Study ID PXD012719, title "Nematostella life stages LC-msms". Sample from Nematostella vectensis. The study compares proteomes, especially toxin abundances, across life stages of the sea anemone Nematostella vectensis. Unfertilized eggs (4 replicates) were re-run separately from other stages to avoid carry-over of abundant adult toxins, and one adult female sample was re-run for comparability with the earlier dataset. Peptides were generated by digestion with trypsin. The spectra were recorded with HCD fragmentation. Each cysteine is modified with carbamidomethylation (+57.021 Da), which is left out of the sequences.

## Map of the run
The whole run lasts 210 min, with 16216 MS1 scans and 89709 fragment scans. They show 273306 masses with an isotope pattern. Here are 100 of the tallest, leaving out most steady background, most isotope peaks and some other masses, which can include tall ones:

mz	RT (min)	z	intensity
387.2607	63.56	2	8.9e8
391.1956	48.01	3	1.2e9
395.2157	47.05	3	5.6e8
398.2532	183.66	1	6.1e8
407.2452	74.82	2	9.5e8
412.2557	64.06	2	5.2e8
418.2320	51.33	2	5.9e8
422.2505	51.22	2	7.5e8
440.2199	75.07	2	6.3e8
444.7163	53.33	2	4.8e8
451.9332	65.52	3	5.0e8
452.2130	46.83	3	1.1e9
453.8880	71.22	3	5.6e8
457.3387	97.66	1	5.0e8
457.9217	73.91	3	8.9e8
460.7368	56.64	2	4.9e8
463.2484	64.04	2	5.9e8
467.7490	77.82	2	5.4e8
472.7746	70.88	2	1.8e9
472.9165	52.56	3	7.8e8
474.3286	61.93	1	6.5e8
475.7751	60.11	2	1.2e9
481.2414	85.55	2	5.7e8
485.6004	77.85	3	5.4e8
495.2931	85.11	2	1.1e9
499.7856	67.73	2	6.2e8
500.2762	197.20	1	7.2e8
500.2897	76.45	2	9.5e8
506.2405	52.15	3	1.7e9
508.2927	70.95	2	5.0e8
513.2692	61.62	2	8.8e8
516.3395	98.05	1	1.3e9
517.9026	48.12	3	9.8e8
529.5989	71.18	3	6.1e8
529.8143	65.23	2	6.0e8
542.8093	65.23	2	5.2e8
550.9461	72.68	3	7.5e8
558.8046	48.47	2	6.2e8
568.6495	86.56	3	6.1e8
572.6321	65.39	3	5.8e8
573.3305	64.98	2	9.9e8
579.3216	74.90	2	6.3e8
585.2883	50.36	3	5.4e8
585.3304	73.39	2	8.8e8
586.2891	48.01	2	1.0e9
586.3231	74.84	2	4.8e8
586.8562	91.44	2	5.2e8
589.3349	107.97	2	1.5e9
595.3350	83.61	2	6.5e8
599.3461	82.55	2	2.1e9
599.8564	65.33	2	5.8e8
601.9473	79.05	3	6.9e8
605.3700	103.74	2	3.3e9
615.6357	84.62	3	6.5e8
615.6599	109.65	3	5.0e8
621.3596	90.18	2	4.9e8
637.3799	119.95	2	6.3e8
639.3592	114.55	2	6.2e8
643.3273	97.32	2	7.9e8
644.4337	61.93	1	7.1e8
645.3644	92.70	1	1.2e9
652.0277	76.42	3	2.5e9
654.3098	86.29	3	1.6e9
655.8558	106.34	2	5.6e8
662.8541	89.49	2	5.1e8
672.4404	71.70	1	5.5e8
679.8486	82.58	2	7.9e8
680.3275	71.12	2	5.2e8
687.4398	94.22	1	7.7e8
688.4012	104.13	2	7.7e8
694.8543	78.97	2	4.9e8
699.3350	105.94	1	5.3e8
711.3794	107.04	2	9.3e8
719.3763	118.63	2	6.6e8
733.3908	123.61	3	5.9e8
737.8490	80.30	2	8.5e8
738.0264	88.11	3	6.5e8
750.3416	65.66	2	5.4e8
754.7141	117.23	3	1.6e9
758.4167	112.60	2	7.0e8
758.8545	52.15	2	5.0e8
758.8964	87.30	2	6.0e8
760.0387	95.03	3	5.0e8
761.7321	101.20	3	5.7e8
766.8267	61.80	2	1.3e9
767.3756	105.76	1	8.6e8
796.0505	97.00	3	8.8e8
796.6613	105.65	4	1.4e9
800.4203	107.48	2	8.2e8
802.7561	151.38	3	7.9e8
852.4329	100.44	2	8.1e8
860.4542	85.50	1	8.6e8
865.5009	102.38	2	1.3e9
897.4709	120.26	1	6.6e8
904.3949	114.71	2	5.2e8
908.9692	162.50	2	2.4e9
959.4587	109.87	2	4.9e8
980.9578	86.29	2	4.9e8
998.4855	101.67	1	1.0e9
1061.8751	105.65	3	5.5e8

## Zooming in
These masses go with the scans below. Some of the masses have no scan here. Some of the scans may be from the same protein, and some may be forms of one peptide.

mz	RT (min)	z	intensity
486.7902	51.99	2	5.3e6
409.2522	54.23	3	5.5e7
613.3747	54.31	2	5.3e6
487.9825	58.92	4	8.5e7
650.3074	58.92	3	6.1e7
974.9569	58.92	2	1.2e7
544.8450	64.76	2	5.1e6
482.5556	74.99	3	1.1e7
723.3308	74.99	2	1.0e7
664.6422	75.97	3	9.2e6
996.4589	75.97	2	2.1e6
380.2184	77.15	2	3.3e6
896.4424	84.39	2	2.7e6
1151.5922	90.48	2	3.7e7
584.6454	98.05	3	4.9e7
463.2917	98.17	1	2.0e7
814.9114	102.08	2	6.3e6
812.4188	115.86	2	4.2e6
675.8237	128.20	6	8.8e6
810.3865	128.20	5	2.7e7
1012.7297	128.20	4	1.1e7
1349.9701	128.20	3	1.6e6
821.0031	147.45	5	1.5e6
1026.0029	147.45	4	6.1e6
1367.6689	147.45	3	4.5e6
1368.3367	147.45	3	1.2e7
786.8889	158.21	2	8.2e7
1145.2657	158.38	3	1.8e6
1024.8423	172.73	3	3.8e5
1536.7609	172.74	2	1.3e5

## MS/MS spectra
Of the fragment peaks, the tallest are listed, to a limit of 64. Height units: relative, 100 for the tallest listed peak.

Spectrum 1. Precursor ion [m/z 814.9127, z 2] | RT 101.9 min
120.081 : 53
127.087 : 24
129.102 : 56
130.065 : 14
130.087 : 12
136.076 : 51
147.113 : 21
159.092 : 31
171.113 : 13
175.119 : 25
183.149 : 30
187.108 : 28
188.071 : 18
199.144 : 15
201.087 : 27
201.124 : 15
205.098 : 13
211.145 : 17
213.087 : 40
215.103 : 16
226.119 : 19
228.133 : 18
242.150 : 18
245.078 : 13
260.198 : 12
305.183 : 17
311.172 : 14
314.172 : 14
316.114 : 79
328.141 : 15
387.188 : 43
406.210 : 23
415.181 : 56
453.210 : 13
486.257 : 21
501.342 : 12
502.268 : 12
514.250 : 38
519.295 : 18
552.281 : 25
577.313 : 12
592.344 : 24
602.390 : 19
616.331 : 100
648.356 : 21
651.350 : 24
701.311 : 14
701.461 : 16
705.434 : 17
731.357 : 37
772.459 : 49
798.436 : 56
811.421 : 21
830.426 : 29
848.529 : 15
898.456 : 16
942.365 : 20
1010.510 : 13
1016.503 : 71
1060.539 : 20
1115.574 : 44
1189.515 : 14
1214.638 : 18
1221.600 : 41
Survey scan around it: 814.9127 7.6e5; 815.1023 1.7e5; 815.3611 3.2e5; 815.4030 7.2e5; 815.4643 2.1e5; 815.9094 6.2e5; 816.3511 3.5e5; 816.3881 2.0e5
Peptide: AEDVVVWVDPVDGTK, probability 99%
Fragment assignments: {"616.331": "y6", "316.114": "b3", "1016.503": "y9", "415.181": "b4", "129.102": "y1-H2O", "1115.574": "y10", "387.188": "a4", "514.250": "b5", "731.357": "y7", "159.092": "immonium W", "830.426": "y8", "201.087": "b2", "486.257": "a5", "147.113": "y1", "648.356": "y12-H2O++", "1214.638": "y11", "305.183": "y3", "314.172": "int. DVV", "130.087": "y1-NH3"}

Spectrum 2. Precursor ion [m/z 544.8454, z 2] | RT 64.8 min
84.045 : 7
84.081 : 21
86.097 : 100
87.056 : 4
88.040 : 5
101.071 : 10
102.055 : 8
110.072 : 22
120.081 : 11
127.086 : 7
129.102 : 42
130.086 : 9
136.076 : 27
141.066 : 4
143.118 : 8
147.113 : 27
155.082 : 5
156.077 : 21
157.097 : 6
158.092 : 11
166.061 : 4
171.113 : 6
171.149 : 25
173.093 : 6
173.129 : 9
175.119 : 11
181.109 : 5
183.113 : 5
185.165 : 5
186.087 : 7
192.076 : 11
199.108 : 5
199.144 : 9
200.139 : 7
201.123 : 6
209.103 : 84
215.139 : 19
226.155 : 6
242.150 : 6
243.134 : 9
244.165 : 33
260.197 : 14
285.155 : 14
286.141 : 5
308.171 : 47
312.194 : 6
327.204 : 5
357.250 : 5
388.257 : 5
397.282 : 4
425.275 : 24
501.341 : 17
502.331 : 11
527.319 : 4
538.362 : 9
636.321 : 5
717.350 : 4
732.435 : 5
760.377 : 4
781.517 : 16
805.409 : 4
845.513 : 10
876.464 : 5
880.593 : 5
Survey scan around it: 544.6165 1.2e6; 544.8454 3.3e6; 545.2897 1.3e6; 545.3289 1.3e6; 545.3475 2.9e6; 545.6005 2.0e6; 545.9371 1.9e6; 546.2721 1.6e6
Peptide: AHVPTIIIPK, probability 99%
Fragment assignments: {"86.097": "immonium L/I", "209.103": "b2", "308.171": "b3", "129.102": "y1-H2O", "244.165": "y2", "147.113": "y1", "425.275": "int. PTII", "110.072": "immonium H", "84.081": "immonium K-NH3", "215.139": "int. TI", "781.517": "y7", "538.362": "int. PTIII", "130.086": "y1-NH3", "226.155": "y2-H2O", "312.194": "int. PTI", "171.113": "int. PT-CO", "181.109": "a2", "732.435": "b7", "357.250": "y3", "880.593": "y8", "199.108": "int. PT"}

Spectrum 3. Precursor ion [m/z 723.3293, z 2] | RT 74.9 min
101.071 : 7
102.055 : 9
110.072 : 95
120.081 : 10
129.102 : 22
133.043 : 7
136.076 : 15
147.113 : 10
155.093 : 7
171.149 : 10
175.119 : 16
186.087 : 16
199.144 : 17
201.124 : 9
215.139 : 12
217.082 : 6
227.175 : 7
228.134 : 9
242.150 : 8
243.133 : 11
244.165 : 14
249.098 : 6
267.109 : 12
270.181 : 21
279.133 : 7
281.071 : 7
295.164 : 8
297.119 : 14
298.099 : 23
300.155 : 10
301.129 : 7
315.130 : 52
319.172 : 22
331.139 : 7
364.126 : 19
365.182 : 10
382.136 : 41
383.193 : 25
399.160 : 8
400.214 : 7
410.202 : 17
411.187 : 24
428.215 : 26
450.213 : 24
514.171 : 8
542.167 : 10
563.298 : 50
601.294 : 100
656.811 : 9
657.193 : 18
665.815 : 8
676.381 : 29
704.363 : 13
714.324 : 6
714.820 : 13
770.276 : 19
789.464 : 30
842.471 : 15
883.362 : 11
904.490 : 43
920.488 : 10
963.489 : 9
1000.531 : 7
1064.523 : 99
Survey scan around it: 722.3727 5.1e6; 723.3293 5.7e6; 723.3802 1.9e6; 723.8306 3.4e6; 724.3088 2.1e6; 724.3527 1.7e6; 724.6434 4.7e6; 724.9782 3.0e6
Peptide: DEHCDLILMGSR, probability 99%
Fragment assignments: {"601.294": "y10++", "1064.523": "y9", "110.072": "immonium H", "563.298": "y5", "904.490": "y8", "382.136": "b3", "789.464": "y7", "676.381": "y6", "450.213": "y4", "298.099": "int. HC", "319.172": "y3", "770.276": "b6", "364.126": "b3-H2O", "657.193": "b5", "175.119": "y1", "714.820": "prec-NH3++", "267.109": "int. EH", "883.362": "b7", "542.167": "b4", "656.811": "y11-H2O++", "102.055": "immonium E", "665.815": "y11++", "514.171": "a4", "133.043": "immonium C(cam)", "227.175": "int. LI", "249.098": "int. EH-H2O", "714.324": "prec-H2O++", "217.082": "a2"}

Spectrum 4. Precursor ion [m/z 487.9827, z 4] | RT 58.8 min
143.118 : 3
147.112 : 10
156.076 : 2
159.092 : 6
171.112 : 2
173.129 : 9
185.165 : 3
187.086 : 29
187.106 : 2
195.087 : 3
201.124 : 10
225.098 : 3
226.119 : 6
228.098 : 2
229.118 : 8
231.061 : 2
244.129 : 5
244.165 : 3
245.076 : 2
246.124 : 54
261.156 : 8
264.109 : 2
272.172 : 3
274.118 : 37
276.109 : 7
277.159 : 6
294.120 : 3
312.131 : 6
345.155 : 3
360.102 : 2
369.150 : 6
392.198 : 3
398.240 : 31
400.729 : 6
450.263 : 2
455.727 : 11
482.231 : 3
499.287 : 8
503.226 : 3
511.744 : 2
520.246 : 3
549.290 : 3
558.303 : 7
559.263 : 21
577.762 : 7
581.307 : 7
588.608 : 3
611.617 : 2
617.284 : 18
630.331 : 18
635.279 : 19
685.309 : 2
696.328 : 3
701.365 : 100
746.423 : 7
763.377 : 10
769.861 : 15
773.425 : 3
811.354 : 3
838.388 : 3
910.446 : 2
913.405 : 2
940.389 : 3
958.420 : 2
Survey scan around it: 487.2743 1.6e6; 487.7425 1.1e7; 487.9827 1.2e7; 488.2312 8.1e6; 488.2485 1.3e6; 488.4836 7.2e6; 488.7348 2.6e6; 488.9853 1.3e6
Peptide: VSSHGLVDDEFKNEMNK, probability 99%
Fragment assignments: {"559.263": "y14+++", "635.279": "y5", "617.284": "y16+++", "769.861": "y13++", "455.727": "y7++", "147.112": "y1", "763.377": "y6", "261.156": "y2", "581.307": "b6", "577.762": "y9++", "312.131": "int. SSH", "369.150": "int. SSHG", "244.129": "y2-NH3", "294.120": "int. SSH-H2O", "392.198": "y3", "503.226": "y4-H2O", "838.388": "y14++", "360.102": "int. DDE", "910.446": "y7", "187.106": "b2"}

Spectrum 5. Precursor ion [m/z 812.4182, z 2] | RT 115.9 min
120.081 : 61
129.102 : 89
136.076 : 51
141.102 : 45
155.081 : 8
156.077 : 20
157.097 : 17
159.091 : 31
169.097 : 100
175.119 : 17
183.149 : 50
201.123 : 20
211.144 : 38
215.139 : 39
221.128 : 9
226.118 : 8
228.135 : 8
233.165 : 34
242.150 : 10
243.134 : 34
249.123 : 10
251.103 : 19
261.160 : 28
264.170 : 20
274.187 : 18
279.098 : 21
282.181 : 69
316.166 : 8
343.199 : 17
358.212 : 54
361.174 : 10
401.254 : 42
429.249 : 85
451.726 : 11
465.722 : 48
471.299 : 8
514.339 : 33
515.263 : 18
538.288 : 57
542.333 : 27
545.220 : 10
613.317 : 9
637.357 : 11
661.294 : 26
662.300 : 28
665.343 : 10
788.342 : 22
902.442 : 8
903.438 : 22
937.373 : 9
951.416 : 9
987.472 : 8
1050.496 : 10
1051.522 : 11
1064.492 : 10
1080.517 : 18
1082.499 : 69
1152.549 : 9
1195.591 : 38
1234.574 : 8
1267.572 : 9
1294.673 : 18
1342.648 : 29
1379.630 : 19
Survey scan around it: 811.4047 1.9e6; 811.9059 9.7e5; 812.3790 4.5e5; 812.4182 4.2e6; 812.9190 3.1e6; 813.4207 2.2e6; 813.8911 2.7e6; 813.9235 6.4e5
Peptide: APIFIGSADDVKDYL, probability 99%
Fragment assignments: {"169.097": "b2", "429.249": "b4", "282.181": "b3", "1082.499": "y10", "120.081": "immonium F", "538.288": "y4", "358.212": "int. PIF", "136.076": "immonium Y", "183.149": "int. PI-CO", "141.102": "a2", "401.254": "a4", "211.144": "int. PI", "1195.591": "y11", "233.165": "int. IF-CO", "514.339": "a5", "1342.648": "y12", "261.160": "int. IF", "542.333": "b5", "279.098": "int. DY", "264.170": "b3-H2O", "251.103": "int. DY-CO", "343.199": "int. DVK", "637.357": "y5", "665.343": "b13++", "1064.492": "y10-H2O", "471.299": "int. PIFI", "987.472": "b10"}

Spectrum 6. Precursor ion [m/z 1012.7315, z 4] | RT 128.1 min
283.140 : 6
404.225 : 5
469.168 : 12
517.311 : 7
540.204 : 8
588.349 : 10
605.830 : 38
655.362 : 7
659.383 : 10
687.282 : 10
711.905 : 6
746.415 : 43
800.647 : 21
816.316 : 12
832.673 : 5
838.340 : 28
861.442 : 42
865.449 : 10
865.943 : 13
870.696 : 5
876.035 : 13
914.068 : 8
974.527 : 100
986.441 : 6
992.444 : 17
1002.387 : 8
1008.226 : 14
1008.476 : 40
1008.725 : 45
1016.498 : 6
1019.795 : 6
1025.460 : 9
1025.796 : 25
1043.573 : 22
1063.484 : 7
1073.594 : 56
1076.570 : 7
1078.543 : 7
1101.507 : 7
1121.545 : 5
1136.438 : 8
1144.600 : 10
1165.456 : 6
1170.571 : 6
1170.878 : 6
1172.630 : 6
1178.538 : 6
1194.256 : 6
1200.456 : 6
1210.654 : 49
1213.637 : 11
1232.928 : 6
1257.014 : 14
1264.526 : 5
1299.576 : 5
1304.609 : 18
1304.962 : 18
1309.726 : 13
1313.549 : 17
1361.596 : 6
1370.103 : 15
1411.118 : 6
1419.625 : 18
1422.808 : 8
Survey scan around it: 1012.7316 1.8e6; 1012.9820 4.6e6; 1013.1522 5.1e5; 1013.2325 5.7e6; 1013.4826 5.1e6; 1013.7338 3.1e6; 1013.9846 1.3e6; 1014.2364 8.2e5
Peptide: HSEDAFEWYVNNMHHEEDELILVHVLDSAAIQTR, probability 99%
Fragment assignments: {"974.527": "y9", "1073.594": "y10", "1210.654": "y11", "1008.725": "prec-NH3++++ M+1", "746.415": "y7", "861.442": "y8", "1008.476": "prec-NH3++++", "605.830": "y11++", "838.340": "b20+++", "1025.796": "b25+++ M+1", "800.647": "b19+++", "1419.625": "b23++", "1313.549": "b21++", "992.444": "b24+++", "1370.103": "b22++", "1257.014": "b20++", "1008.226": "prec-H2O++++", "1309.726": "y12", "876.035": "b21+++", "816.316": "b7", "469.168": "b4", "588.349": "y5", "1144.600": "y20++", "659.383": "y6", "1025.460": "b25+++", "1002.387": "b8", "540.204": "b5", "1422.808": "y13", "1101.507": "b27+++", "517.311": "y4", "655.362": "y12++", "711.905": "y13++", "1200.456": "b19++", "1411.118": "b23-NH3++", "1165.456": "b9", "1264.526": "b10", "404.225": "y3"}

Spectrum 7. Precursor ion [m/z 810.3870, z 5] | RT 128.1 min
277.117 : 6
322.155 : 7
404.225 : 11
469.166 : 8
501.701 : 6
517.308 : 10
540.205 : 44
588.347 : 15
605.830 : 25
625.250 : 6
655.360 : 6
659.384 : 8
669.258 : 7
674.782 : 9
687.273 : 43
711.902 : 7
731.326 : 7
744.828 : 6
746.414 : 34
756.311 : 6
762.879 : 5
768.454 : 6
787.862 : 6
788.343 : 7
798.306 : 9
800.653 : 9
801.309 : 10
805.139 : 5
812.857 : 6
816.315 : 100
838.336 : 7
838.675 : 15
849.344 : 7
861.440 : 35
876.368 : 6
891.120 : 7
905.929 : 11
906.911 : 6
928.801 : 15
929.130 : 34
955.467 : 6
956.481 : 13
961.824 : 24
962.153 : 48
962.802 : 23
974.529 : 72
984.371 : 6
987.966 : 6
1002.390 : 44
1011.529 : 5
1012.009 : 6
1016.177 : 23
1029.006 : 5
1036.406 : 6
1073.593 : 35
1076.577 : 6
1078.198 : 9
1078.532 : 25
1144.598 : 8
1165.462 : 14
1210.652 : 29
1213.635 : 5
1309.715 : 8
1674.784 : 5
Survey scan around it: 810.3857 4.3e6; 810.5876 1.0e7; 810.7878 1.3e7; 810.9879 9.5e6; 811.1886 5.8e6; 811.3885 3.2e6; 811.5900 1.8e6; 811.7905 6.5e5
Same neutral mass as scan 6, at another charge and at about the same time. Shared peaks include scan 6's y9, y10, y11, y11++, y12, y12++, y13++ and y20++.
Peptide: HSEDAFEWYVNNMHHEEDELILVHVLDSAAIQTR, probability 99%
Fragment assignments: {"816.315": "b7", "974.529": "y9", "962.153": "y25+++ M+1", "1002.390": "b8", "540.205": "b5", "687.273": "b6", "1073.593": "y10", "861.440": "y8", "929.130": "y24+++ M+1", "746.414": "y7", "1210.652": "y11", "605.830": "y11++", "1078.532": "y27+++ M+1", "961.824": "y25+++", "1016.177": "y26+++", "928.801": "y24+++", "838.675": "b20+++ M+1", "588.347": "y5", "1165.462": "b9", "404.225": "y3", "517.308": "y4", "1078.198": "y27+++", "798.306": "b7-H2O", "800.653": "b19+++", "1309.715": "y12", "469.166": "b4", "1144.598": "y20++", "659.384": "y6", "711.902": "y13++", "669.258": "b6-H2O", "838.336": "b20+++", "768.454": "y14++", "501.701": "b8++", "277.117": "int. FE", "655.360": "y12++"}

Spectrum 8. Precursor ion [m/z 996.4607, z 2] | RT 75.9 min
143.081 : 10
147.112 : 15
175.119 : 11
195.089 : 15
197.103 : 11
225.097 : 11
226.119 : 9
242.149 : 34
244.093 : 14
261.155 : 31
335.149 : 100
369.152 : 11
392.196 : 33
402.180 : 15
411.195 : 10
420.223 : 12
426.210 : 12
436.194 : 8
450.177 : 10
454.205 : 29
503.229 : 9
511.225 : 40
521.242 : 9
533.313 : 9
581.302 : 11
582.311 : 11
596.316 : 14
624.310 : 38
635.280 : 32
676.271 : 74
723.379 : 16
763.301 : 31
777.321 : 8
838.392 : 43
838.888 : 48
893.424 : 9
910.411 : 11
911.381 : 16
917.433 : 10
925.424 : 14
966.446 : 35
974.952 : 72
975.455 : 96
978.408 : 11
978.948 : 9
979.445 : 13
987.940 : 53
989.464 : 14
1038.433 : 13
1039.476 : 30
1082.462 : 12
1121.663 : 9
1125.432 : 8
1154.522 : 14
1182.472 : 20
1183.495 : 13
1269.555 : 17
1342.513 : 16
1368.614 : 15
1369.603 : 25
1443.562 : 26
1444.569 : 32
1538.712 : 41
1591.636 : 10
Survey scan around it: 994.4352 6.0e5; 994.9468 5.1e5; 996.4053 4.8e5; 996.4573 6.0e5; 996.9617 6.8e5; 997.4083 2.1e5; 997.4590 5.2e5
Compared with scan 4, this peptide measures about 43.01 Da heavier. Shared peaks include that scan's y1, y2, y3 and y5. Shifted by that mass: that scan's b6 to 624.310.
Peptide: (carb)-VSSHGLVDDEFKNEMNK, probability 90%
Fragment assignments: {"987.940": "prec-NH3++", "838.392": "b8", "1538.712": "y13", "511.225": "b5", "624.310": "b6", "392.196": "y3", "635.280": "y5", "261.155": "y2", "1039.476": "y8", "454.205": "b4", "1269.555": "y10", "723.379": "b7", "147.112": "y1", "1368.614": "y11", "596.316": "a6", "925.424": "y16++", "1154.522": "y9", "426.210": "a4", "1082.462": "b10", "369.152": "int. SSHG", "143.081": "b1", "521.242": "y4", "503.229": "y4-H2O", "893.424": "y7-NH3", "436.194": "b4-H2O"}

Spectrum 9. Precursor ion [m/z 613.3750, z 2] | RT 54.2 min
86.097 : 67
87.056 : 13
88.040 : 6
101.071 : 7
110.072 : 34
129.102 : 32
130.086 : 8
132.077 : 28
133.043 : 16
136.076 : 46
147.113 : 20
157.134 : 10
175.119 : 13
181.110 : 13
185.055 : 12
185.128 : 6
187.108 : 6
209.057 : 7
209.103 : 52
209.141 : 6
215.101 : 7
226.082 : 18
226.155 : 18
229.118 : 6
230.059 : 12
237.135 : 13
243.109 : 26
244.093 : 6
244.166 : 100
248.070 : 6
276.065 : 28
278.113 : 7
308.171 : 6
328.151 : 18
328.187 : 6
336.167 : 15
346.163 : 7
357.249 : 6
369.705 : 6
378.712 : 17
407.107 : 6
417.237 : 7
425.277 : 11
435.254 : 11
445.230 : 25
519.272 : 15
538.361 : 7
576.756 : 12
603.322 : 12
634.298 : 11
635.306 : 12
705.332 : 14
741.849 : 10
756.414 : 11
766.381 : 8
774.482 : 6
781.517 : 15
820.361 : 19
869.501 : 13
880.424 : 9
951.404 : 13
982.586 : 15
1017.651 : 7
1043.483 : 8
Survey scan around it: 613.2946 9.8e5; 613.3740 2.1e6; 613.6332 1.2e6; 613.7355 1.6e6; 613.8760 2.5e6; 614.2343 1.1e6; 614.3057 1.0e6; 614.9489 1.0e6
Against scan 2, the neutral mass is about 137.06 Da heavier. The peaks in common include that scan's y1, y2, y3 and y7. Shifted by that mass: scan 2's b2 to 346.163 (b3 here), b3 to 445.230 (b4 here), b7 to 869.501 (b8 here), y8 to 1017.651 (y9 here).
Peptide: HAHVPTIIIPK, probability 99%
Fragment assignments: {"244.166": "y2", "86.097": "immonium L/I", "209.103": "b2", "110.072": "immonium H", "129.102": "y1-H2O", "445.230": "b4", "147.113": "y1", "226.155": "y2-H2O", "328.151": "b3-H2O", "378.712": "b7++", "781.517": "y7", "982.586": "b9", "869.501": "b8", "237.135": "int. HV", "181.110": "a2", "756.414": "b7", "435.254": "b8++", "425.277": "int. PTII", "130.086": "y1-NH3", "1017.651": "y9", "538.361": "int. PTIII", "346.163": "b3", "417.237": "a4", "357.249": "y3", "209.141": "int. HV-CO", "308.171": "int. AHV", "369.705": "b7-H2O++"}

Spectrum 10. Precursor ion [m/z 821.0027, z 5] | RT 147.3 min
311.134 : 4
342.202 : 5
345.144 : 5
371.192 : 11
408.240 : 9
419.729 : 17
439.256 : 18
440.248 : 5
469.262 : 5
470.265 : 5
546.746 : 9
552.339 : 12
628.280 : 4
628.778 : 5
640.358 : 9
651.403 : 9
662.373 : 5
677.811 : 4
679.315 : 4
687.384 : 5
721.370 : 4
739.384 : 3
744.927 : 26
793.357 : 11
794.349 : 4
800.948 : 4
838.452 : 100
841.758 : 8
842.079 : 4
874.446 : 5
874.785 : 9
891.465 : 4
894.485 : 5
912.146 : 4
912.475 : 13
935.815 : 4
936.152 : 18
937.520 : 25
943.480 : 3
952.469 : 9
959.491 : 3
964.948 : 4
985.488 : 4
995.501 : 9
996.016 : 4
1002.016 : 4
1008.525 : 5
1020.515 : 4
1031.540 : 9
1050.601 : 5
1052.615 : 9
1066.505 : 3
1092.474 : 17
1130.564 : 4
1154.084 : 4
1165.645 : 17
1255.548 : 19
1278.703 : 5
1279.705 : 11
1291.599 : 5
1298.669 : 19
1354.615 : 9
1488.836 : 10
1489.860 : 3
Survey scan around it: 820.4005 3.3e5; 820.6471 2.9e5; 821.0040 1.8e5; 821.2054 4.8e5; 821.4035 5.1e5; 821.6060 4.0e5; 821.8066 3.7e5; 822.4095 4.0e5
Peptide: LLYECNPMAYVIEQAGGMASDGNQPILDIVPTSLHQR, probability 90%
Fragment assignments: {"838.452": "y7", "744.927": "y13++", "937.520": "y8", "1255.548": "b10", "439.256": "int. PILD", "1092.474": "b9", "419.729": "y7++", "1165.645": "y10", "552.339": "int. PILDI", "371.192": "int. IEQ", "793.357": "b6", "1488.836": "y13", "640.358": "y5", "1354.615": "b11", "651.403": "int. PILDIV", "1050.601": "y9", "1278.703": "y11", "342.202": "int. VIE", "469.262": "y8++", "894.485": "y16++", "679.315": "b5", "943.480": "y17-NH3++"}

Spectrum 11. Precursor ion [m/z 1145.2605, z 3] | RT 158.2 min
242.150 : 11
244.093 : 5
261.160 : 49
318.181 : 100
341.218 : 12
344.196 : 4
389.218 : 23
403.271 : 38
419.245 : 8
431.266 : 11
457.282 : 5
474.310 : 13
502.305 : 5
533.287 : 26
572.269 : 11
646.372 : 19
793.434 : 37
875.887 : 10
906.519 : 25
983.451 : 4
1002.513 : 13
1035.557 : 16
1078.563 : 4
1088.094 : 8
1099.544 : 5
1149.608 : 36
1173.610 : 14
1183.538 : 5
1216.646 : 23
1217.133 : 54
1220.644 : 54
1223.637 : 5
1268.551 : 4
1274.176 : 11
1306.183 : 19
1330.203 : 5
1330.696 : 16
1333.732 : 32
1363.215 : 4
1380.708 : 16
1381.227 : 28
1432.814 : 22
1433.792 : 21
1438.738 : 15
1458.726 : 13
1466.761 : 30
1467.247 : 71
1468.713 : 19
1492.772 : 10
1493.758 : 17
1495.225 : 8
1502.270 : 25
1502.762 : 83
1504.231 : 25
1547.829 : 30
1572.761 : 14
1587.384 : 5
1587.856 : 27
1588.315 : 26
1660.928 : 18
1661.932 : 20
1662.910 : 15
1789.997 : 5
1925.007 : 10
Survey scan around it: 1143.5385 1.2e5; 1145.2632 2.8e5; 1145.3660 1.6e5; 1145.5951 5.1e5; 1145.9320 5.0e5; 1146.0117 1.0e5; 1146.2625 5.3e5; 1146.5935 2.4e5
Peptide: LFGIAGDTNISGDQQQKLDVLANELFINMLR, probability 99%
Fragment assignments: {"318.181": "b3", "1502.762": "y27++ M+1", "1220.644": "y10", "261.160": "b2", "403.271": "a4", "793.434": "y6", "1149.608": "y9", "1333.732": "y11", "1547.829": "y13", "1466.761": "y26++", "533.287": "y4", "906.519": "y7", "1502.270": "y27++", "1216.646": "y21++", "389.218": "int. FGIA", "1432.814": "y12", "1661.932": "y14 M+1", "646.372": "y5", "1660.928": "y14", "1493.758": "y27-NH3++", "1035.557": "y8", "1380.708": "y24++", "474.310": "a5", "1002.513": "b10", "242.150": "int. GIA", "431.266": "b4", "419.245": "y3", "1330.203": "y23++", "244.093": "int. DQ", "502.305": "b5", "1078.563": "y18-NH3++"}

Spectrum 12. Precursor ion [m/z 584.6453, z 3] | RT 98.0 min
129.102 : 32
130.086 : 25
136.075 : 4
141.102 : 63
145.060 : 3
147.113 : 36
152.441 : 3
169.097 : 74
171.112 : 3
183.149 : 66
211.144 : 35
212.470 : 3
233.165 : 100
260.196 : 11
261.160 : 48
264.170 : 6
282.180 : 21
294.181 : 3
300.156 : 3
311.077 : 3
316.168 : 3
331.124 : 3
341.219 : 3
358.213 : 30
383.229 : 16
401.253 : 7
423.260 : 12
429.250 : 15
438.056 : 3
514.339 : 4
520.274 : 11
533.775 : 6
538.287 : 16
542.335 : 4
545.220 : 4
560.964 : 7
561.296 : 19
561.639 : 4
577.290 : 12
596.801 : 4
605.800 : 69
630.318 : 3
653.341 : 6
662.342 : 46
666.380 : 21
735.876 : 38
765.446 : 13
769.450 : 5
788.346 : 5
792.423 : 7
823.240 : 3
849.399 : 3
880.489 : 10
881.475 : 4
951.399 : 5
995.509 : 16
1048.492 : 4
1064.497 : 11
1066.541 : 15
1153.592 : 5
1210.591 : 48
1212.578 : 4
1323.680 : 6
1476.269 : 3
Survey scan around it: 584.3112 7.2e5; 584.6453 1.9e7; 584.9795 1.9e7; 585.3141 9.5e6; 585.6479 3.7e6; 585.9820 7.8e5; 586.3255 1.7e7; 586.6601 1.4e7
Against scan 5, this peptide measures about 128.09 Da heavier. Shared peaks include scan 5's b2, b3, b4 and b5. Shifted by that mass: that scan's y4 to 666.380 (y5 here), y5 to 765.446 (y6 here), y10 to 1210.591 (y11 here), y11 to 1323.680 (y12 here).
Peptide: APIFIGSADDVKDYLK, probability 99%
Fragment assignments: {"233.165": "int. IF-CO", "169.097": "b2", "605.800": "y11++", "183.149": "int. PI-CO", "141.102": "a2", "1210.591": "y11", "261.160": "int. IF", "662.342": "y12++", "735.876": "y13++", "147.113": "y1", "211.144": "int. PI", "129.102": "y1-H2O", "358.213": "int. PIF", "130.086": "y1-NH3", "666.380": "y5", "282.180": "b3", "383.229": "y6++", "995.509": "y8", "538.287": "y4", "429.250": "b4", "1066.541": "y9", "765.446": "y6", "423.260": "y3", "577.290": "y10++", "520.274": "y4-H2O", "260.196": "y2", "401.253": "a4", "560.964": "y15+++", "792.423": "y14++", "264.170": "b3-H2O", "1323.680": "y12", "533.775": "y9++", "653.341": "y12-H2O++", "136.075": "immonium Y", "542.335": "b5", "596.801": "y11-H2O++", "514.339": "a5", "145.060": "int. GS", "331.124": "int. GSAD", "171.112": "int. IG"}

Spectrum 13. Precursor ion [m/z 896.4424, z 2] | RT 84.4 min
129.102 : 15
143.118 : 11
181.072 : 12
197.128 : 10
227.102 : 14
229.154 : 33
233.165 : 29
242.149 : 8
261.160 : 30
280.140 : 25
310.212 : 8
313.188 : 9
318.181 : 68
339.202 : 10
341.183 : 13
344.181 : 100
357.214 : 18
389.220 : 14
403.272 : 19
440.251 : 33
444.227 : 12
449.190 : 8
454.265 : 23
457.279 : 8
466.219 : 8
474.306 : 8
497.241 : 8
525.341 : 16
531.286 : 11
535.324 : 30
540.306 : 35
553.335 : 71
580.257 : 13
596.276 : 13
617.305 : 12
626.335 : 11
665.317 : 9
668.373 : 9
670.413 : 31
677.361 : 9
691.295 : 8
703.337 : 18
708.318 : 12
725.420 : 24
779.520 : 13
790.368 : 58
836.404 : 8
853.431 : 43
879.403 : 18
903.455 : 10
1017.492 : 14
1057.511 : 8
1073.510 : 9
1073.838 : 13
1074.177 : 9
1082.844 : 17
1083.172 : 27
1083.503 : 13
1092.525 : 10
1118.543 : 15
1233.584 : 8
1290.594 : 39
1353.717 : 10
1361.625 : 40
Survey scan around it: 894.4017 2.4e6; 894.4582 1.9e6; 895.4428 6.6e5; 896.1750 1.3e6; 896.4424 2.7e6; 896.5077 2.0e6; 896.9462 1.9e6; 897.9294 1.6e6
Peptide: LFGIAGDTNISGDQQQK, probability 90%
Fragment assignments: {"318.181": "b3", "790.368": "y7", "1361.625": "y13", "1290.594": "y12", "261.160": "b2", "233.165": "a2", "703.337": "y6", "129.102": "y1-H2O", "1118.543": "y10", "389.220": "int. FGIA", "1017.492": "y9", "531.286": "y4", "903.455": "y8", "1233.584": "y11", "242.149": "int. GIA"}

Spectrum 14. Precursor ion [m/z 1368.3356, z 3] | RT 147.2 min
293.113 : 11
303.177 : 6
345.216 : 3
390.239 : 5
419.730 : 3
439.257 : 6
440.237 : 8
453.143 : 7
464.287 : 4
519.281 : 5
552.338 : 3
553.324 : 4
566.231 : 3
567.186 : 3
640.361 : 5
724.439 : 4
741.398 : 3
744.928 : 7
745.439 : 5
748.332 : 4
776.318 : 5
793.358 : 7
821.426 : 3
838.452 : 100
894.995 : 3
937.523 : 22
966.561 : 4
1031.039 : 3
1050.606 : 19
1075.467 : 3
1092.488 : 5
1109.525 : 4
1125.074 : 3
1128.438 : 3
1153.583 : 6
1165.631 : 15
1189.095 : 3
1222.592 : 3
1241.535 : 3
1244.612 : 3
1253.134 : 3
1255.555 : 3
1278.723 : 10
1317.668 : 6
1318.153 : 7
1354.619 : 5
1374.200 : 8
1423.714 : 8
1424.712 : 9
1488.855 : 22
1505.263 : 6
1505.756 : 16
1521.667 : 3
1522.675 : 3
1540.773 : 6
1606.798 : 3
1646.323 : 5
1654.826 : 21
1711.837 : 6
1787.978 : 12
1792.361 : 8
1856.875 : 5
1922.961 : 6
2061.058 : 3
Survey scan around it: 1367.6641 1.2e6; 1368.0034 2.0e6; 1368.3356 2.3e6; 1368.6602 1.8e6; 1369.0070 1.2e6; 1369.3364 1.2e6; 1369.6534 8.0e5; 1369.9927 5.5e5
Peptide: LLYECNPMAYVIEQAGGMASDGNQPILDIVPTSLHQR as its M+2 isotope, probability 99%
Fragment assignments: {"838.452": "y7", "1488.855": "y13", "937.523": "y8", "1654.826": "y31++", "1050.606": "y9", "1505.756": "y28++ M+1", "1165.631": "y10", "1787.978": "y16", "293.113": "int. YE", "1278.723": "y11", "1423.714": "y27++", "440.237": "y3", "1374.200": "y26++", "744.928": "y13++", "793.358": "b6", "453.143": "int. YEC", "1711.837": "y32++", "1505.263": "y28++", "303.177": "y2", "1153.583": "y22++", "439.257": "int. PILD", "1540.773": "y29++", "1317.668": "y25++", "390.239": "b3", "519.281": "b4", "776.318": "b6-NH3", "1646.323": "y31-NH3++", "640.361": "y5", "1354.619": "b11", "1092.488": "b9", "553.324": "y4", "552.338": "int. PILDI", "821.426": "y7-NH3", "1253.134": "y24++", "1244.612": "y24-NH3++", "1255.555": "b10", "567.186": "int. YECN", "566.231": "int. LYEC", "1075.467": "b9-NH3", "419.730": "y7++", "1189.095": "y23++", "2061.058": "y19", "1031.039": "y19++", "1125.074": "y21++", "741.398": "y6"}

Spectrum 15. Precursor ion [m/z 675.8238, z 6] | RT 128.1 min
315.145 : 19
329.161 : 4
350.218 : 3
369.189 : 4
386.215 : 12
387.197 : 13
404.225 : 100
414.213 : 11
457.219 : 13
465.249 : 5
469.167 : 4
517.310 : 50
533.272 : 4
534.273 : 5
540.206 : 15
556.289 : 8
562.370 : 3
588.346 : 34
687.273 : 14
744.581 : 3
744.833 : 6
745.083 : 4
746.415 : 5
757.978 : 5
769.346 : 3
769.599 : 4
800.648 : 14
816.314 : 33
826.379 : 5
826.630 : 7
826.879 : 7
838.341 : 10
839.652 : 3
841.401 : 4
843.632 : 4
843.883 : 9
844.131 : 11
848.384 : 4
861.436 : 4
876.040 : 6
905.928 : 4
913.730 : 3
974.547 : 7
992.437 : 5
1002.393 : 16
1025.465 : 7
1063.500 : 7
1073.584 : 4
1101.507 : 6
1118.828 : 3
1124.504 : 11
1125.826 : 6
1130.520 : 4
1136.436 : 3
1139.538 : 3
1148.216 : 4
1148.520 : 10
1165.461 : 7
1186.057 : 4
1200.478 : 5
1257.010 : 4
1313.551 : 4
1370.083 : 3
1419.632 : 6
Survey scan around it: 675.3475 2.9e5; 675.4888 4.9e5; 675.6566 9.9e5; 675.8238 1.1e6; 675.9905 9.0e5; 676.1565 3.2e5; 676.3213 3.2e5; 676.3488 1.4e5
Peptide: HSEDAFEWYVNNMHHEEDELILVHVLDSAAIQTR as its M+2 isotope, probability 99%
Fragment assignments: {"404.225": "y3", "517.310": "y4", "588.346": "y5", "816.314": "b7", "1002.393": "b8", "540.206": "b5", "800.648": "b19+++", "687.273": "b6", "387.197": "y3-NH3", "386.215": "y3-H2O", "838.341": "b20+++", "1025.465": "b25+++", "1165.461": "b9", "1419.632": "b23++", "876.040": "b21+++", "1101.507": "b27+++", "992.437": "b24+++", "1200.478": "b19++", "465.249": "int. HVLD", "746.415": "y7", "469.167": "b4", "1257.010": "b20++", "861.436": "y8", "1130.520": "b28+++", "1313.551": "b21++", "1073.584": "y10", "350.218": "int. LVH", "913.730": "b22+++", "1370.083": "b22++"}

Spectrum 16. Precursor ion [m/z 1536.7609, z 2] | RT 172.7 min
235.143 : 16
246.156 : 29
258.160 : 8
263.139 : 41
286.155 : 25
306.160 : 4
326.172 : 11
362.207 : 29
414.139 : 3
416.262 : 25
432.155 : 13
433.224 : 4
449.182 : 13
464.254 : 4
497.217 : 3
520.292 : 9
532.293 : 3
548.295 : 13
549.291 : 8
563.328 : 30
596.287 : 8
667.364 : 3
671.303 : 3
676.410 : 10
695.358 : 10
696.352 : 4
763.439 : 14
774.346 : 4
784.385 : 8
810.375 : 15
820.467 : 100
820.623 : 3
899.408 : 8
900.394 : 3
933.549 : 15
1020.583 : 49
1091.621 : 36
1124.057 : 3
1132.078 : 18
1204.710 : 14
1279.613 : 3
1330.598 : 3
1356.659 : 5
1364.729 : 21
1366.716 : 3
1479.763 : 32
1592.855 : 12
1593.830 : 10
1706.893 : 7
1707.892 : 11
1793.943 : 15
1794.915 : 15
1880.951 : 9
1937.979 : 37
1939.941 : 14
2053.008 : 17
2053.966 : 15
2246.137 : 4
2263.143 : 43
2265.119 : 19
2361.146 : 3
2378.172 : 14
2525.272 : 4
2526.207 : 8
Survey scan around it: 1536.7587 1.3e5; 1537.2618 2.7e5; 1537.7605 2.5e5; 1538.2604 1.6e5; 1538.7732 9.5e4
Peptide: YVVWFDPLDGSSNIDCLASIGSIFGIAR, probability 99%
Fragment assignments: {"820.467": "y8", "1020.583": "y10", "2263.143": "y22", "263.139": "b2", "1937.979": "y19", "1091.621": "y11", "1479.763": "y14", "563.328": "y5", "362.207": "b3", "246.156": "y2", "286.155": "int. VW", "416.262": "y4", "1364.729": "y13", "1132.078": "y22++", "2053.008": "y20", "235.143": "a2", "933.549": "y9", "1793.943": "y17", "810.375": "b6", "1204.710": "y12", "2378.172": "y23", "763.439": "y7", "548.295": "b4", "449.182": "int. WFD", "1592.855": "y15", "326.172": "int. DPL", "1707.892": "y16 M+1", "695.358": "b5", "676.410": "y6", "520.292": "a4", "1880.951": "y18", "258.160": "int. VW-CO", "1706.893": "y16", "2246.137": "y22-NH3", "433.224": "int. VWF", "2525.272": "y24", "1279.613": "b11", "2361.146": "y23-NH3", "667.364": "a5", "532.293": "int. VVWF"}

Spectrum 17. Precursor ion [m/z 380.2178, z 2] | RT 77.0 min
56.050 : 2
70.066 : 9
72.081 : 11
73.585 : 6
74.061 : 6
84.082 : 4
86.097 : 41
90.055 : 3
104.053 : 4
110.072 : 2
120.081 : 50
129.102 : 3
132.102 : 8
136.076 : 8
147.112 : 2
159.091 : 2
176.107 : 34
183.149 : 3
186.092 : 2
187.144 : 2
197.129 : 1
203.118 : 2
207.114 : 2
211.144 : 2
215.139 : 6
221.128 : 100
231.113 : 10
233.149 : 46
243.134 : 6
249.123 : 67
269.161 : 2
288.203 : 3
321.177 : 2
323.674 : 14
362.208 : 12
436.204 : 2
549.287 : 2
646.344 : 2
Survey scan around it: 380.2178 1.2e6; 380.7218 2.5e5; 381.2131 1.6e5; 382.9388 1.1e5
Peptide: LPIDSSK, probability 90%
Fragment assignments: {"86.097": "immonium L/I", "323.674": "y6++", "70.066": "immonium P", "84.082": "immonium K-NH3", "129.102": "y1-H2O", "183.149": "a2", "646.344": "y6", "436.204": "y4", "549.287": "y5", "147.112": "y1", "211.144": "b2", "321.177": "y3"}

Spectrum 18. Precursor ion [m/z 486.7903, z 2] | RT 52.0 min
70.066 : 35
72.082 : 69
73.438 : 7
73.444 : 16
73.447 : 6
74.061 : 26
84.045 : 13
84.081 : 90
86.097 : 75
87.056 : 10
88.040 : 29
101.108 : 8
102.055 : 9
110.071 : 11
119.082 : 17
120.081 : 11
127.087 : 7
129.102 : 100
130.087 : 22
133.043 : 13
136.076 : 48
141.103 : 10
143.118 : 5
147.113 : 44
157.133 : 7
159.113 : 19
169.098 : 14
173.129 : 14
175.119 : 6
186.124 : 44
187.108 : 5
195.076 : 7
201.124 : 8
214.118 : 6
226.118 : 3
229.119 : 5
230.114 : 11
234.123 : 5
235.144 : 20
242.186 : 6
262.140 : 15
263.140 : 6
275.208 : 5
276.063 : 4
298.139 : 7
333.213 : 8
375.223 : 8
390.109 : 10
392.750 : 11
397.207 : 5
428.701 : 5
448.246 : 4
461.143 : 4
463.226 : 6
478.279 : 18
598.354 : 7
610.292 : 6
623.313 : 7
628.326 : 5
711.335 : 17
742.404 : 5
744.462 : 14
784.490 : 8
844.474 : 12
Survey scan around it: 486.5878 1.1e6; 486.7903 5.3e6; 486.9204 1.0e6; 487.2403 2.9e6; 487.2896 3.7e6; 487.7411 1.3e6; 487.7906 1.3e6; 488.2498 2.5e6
Peptide: KGELGIIDK, probability 75%; KLAGIDLDK, probability 20%
The fragments do not clearly separate these candidates.
Fragment assignments for the first candidate: {"129.102": "y1-H2O", "84.081": "immonium K-NH3", "86.097": "immonium L/I", "147.113": "y1", "186.124": "b2", "88.040": "immonium D", "130.087": "y1-NH3", "478.279": "prec-NH3++", "262.140": "y2", "169.098": "b2-NH3", "84.045": "immonium E-H2O", "844.474": "y8", "102.055": "immonium E", "375.223": "y3", "101.108": "a1", "598.354": "b6", "298.139": "b3-NH3"}

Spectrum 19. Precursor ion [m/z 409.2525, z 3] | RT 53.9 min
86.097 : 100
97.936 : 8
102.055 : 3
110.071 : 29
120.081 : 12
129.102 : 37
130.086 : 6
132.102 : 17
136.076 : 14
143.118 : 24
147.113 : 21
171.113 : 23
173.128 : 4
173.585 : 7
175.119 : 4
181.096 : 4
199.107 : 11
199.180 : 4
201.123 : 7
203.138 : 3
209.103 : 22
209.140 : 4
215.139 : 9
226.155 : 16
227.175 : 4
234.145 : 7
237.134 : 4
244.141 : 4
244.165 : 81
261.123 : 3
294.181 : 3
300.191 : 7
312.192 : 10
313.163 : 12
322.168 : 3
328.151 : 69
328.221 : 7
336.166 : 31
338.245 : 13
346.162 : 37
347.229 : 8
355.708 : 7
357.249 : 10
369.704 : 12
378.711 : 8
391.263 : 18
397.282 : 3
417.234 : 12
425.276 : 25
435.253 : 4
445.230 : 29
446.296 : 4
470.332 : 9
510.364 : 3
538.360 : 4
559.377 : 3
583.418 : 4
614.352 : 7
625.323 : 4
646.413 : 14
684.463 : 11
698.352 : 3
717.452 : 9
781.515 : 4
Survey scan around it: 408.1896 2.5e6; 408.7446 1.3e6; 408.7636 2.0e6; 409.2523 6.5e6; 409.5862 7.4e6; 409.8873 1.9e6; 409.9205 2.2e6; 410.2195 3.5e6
The same neutral mass as scan 9, at another charge and at about the same time. The peaks in common include that scan's b3, b4, b7++, b8++, y1, y2, y3 and y7.
Peptide: HAHVPTIIIPK, probability 99%
Fragment assignments: {"86.097": "immonium L/I", "244.165": "y2", "328.151": "b3-H2O", "129.102": "y1-H2O", "346.162": "b3", "110.071": "immonium H", "445.230": "b4", "425.276": "int. PTII", "171.113": "int. PT-CO", "209.103": "b2", "147.113": "y1", "391.263": "y7++", "226.155": "y2-H2O", "369.704": "b7-H2O++", "417.234": "a4", "313.163": "b6-H2O++", "684.463": "y6", "199.107": "int. PT", "357.249": "y3", "312.192": "int. PTI", "215.139": "int. TI", "470.332": "y4", "378.711": "b7++", "328.221": "int. TII", "173.585": "b3++", "130.086": "y1-NH3", "209.140": "int. HV-CO", "199.180": "int. II-CO", "781.515": "y7", "538.360": "int. PTIII", "237.134": "int. HV", "227.175": "int. II", "181.096": "int. PT-H2O", "435.253": "b8++", "583.418": "y5", "625.323": "b6-H2O", "322.168": "b6++", "294.181": "int. PTI-H2O"}

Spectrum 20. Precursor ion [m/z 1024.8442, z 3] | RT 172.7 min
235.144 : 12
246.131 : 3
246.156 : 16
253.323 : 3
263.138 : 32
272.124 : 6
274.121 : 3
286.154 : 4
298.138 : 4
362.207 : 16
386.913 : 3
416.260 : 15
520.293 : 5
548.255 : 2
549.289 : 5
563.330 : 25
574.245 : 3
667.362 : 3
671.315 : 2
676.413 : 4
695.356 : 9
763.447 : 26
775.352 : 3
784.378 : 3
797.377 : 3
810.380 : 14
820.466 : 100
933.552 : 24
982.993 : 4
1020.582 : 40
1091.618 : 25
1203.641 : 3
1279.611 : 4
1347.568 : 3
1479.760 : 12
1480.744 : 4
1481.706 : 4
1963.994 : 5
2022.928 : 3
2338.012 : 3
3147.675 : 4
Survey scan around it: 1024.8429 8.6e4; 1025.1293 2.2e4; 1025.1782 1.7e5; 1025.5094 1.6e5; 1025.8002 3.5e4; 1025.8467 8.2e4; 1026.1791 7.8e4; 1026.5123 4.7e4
Same neutral mass as scan 16, at another charge and at about the same time. The peaks in common include that scan's y5, y6, y7, y8, y9, y10, y11 and y14.
Peptide: YVVWFDPLDGSSNIDCLASIGSIFGIAR, probability 99%
Fragment assignments: {"820.466": "y8", "1020.582": "y10", "263.138": "b2", "763.447": "y7", "563.330": "y5", "1091.618": "y11", "933.552": "y9", "246.156": "y2", "362.207": "b3", "416.260": "y4", "810.380": "b6", "1479.760": "y14", "235.144": "a2", "695.356": "b5", "676.413": "y6", "286.154": "int. VW", "667.362": "a5", "274.121": "int. CL"}

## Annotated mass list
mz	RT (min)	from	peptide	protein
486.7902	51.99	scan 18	KGELGIIDK (uncertain)	3'(2'),5'-bisphosphate nucleotidase 1 (A7SDS6), if the peptide is right
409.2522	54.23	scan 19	HAHVPTIIIPK	UspA domain-containing protein (A7RRQ2)
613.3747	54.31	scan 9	HAHVPTIIIPK	UspA domain-containing protein (A7RRQ2)
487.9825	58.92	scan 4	VSSHGLVDDEFKNEMNK	UspA domain-containing protein (A7RRQ2)
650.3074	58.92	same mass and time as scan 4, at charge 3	VSSHGLVDDEFKNEMNK	UspA domain-containing protein (A7RRQ2)
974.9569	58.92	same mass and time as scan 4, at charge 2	VSSHGLVDDEFKNEMNK	UspA domain-containing protein (A7RRQ2)
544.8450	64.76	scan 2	AHVPTIIIPK	UspA domain-containing protein (A7RRQ2)
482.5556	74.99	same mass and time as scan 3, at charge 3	DEHCDLILMGSR	UspA domain-containing protein (A7RRQ2)
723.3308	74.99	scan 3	DEHCDLILMGSR	UspA domain-containing protein (A7RRQ2)
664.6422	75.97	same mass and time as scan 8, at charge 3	(carb)-VSSHGLVDDEFKNEMNK	UspA domain-containing protein (A7RRQ2)
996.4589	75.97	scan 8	(carb)-VSSHGLVDDEFKNEMNK	UspA domain-containing protein (A7RRQ2)
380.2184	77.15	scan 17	LPIDSSK	UspA domain-containing protein (A7RRQ2)
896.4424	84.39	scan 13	LFGIAGDTNISGDQQQK	Fructose-1,6-bisphosphatase isozyme 2 (A7SNH7)
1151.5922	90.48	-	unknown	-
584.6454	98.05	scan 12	APIFIGSADDVKDYLK	Fructose-1,6-bisphosphatase isozyme 2 (A7SNH7)
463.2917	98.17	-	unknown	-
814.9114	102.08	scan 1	AEDVVVWVDPVDGTK	3'(2'),5'-bisphosphate nucleotidase 1 (A7SDS6)
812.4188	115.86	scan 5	APIFIGSADDVKDYL	Fructose-1,6-bisphosphatase isozyme 2 (A7SNH7)
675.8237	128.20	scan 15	HSEDAFEWYVNNMHHEEDELILVHVLDSAAIQTR as its M+2 isotope	UspA domain-containing protein (A7RRQ2)
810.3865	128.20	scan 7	HSEDAFEWYVNNMHHEEDELILVHVLDSAAIQTR	UspA domain-containing protein (A7RRQ2)
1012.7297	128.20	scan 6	HSEDAFEWYVNNMHHEEDELILVHVLDSAAIQTR	UspA domain-containing protein (A7RRQ2)
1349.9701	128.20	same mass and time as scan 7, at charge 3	HSEDAFEWYVNNMHHEEDELILVHVLDSAAIQTR	UspA domain-containing protein (A7RRQ2)
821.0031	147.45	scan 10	LLYECNPMAYVIEQAGGMASDGNQPILDIVPTSLHQR	Fructose-1,6-bisphosphatase isozyme 2 (A7SNH7)
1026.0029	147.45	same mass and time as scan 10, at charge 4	LLYECNPMAYVIEQAGGMASDGNQPILDIVPTSLHQR	Fructose-1,6-bisphosphatase isozyme 2 (A7SNH7)
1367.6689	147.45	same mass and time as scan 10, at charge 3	LLYECNPMAYVIEQAGGMASDGNQPILDIVPTSLHQR	Fructose-1,6-bisphosphatase isozyme 2 (A7SNH7)
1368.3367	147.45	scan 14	LLYECNPMAYVIEQAGGMASDGNQPILDIVPTSLHQR as its M+2 isotope	Fructose-1,6-bisphosphatase isozyme 2 (A7SNH7)
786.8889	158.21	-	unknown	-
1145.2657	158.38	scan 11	LFGIAGDTNISGDQQQKLDVLANELFINMLR	Fructose-1,6-bisphosphatase isozyme 2 (A7SNH7)
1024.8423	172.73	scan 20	YVVWFDPLDGSSNIDCLASIGSIFGIAR	Fructose-1,6-bisphosphatase isozyme 2 (A7SNH7)
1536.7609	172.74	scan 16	YVVWFDPLDGSSNIDCLASIGSIFGIAR	Fructose-1,6-bisphosphatase isozyme 2 (A7SNH7)

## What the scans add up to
- Scans 2, 3, 4, 6, 7, 8, 9, 15, 17 and 19: 6 peptides of UspA domain-containing protein (NEMVEDRAFT_v1g236573, A7RRQ2). These scans cover residues 14-71, 113-124 and 144-154 of its 155 residues.
- Scans 5, 10, 11, 12, 13, 14, 16 and 20: 6 peptides of Fructose-1,6-bisphosphatase isozyme 2 (NEMVEDRAFT_v1g172491, A7SNH7). These scans cover residues 53-83, 110-137 and 275-327 of its 335 residues.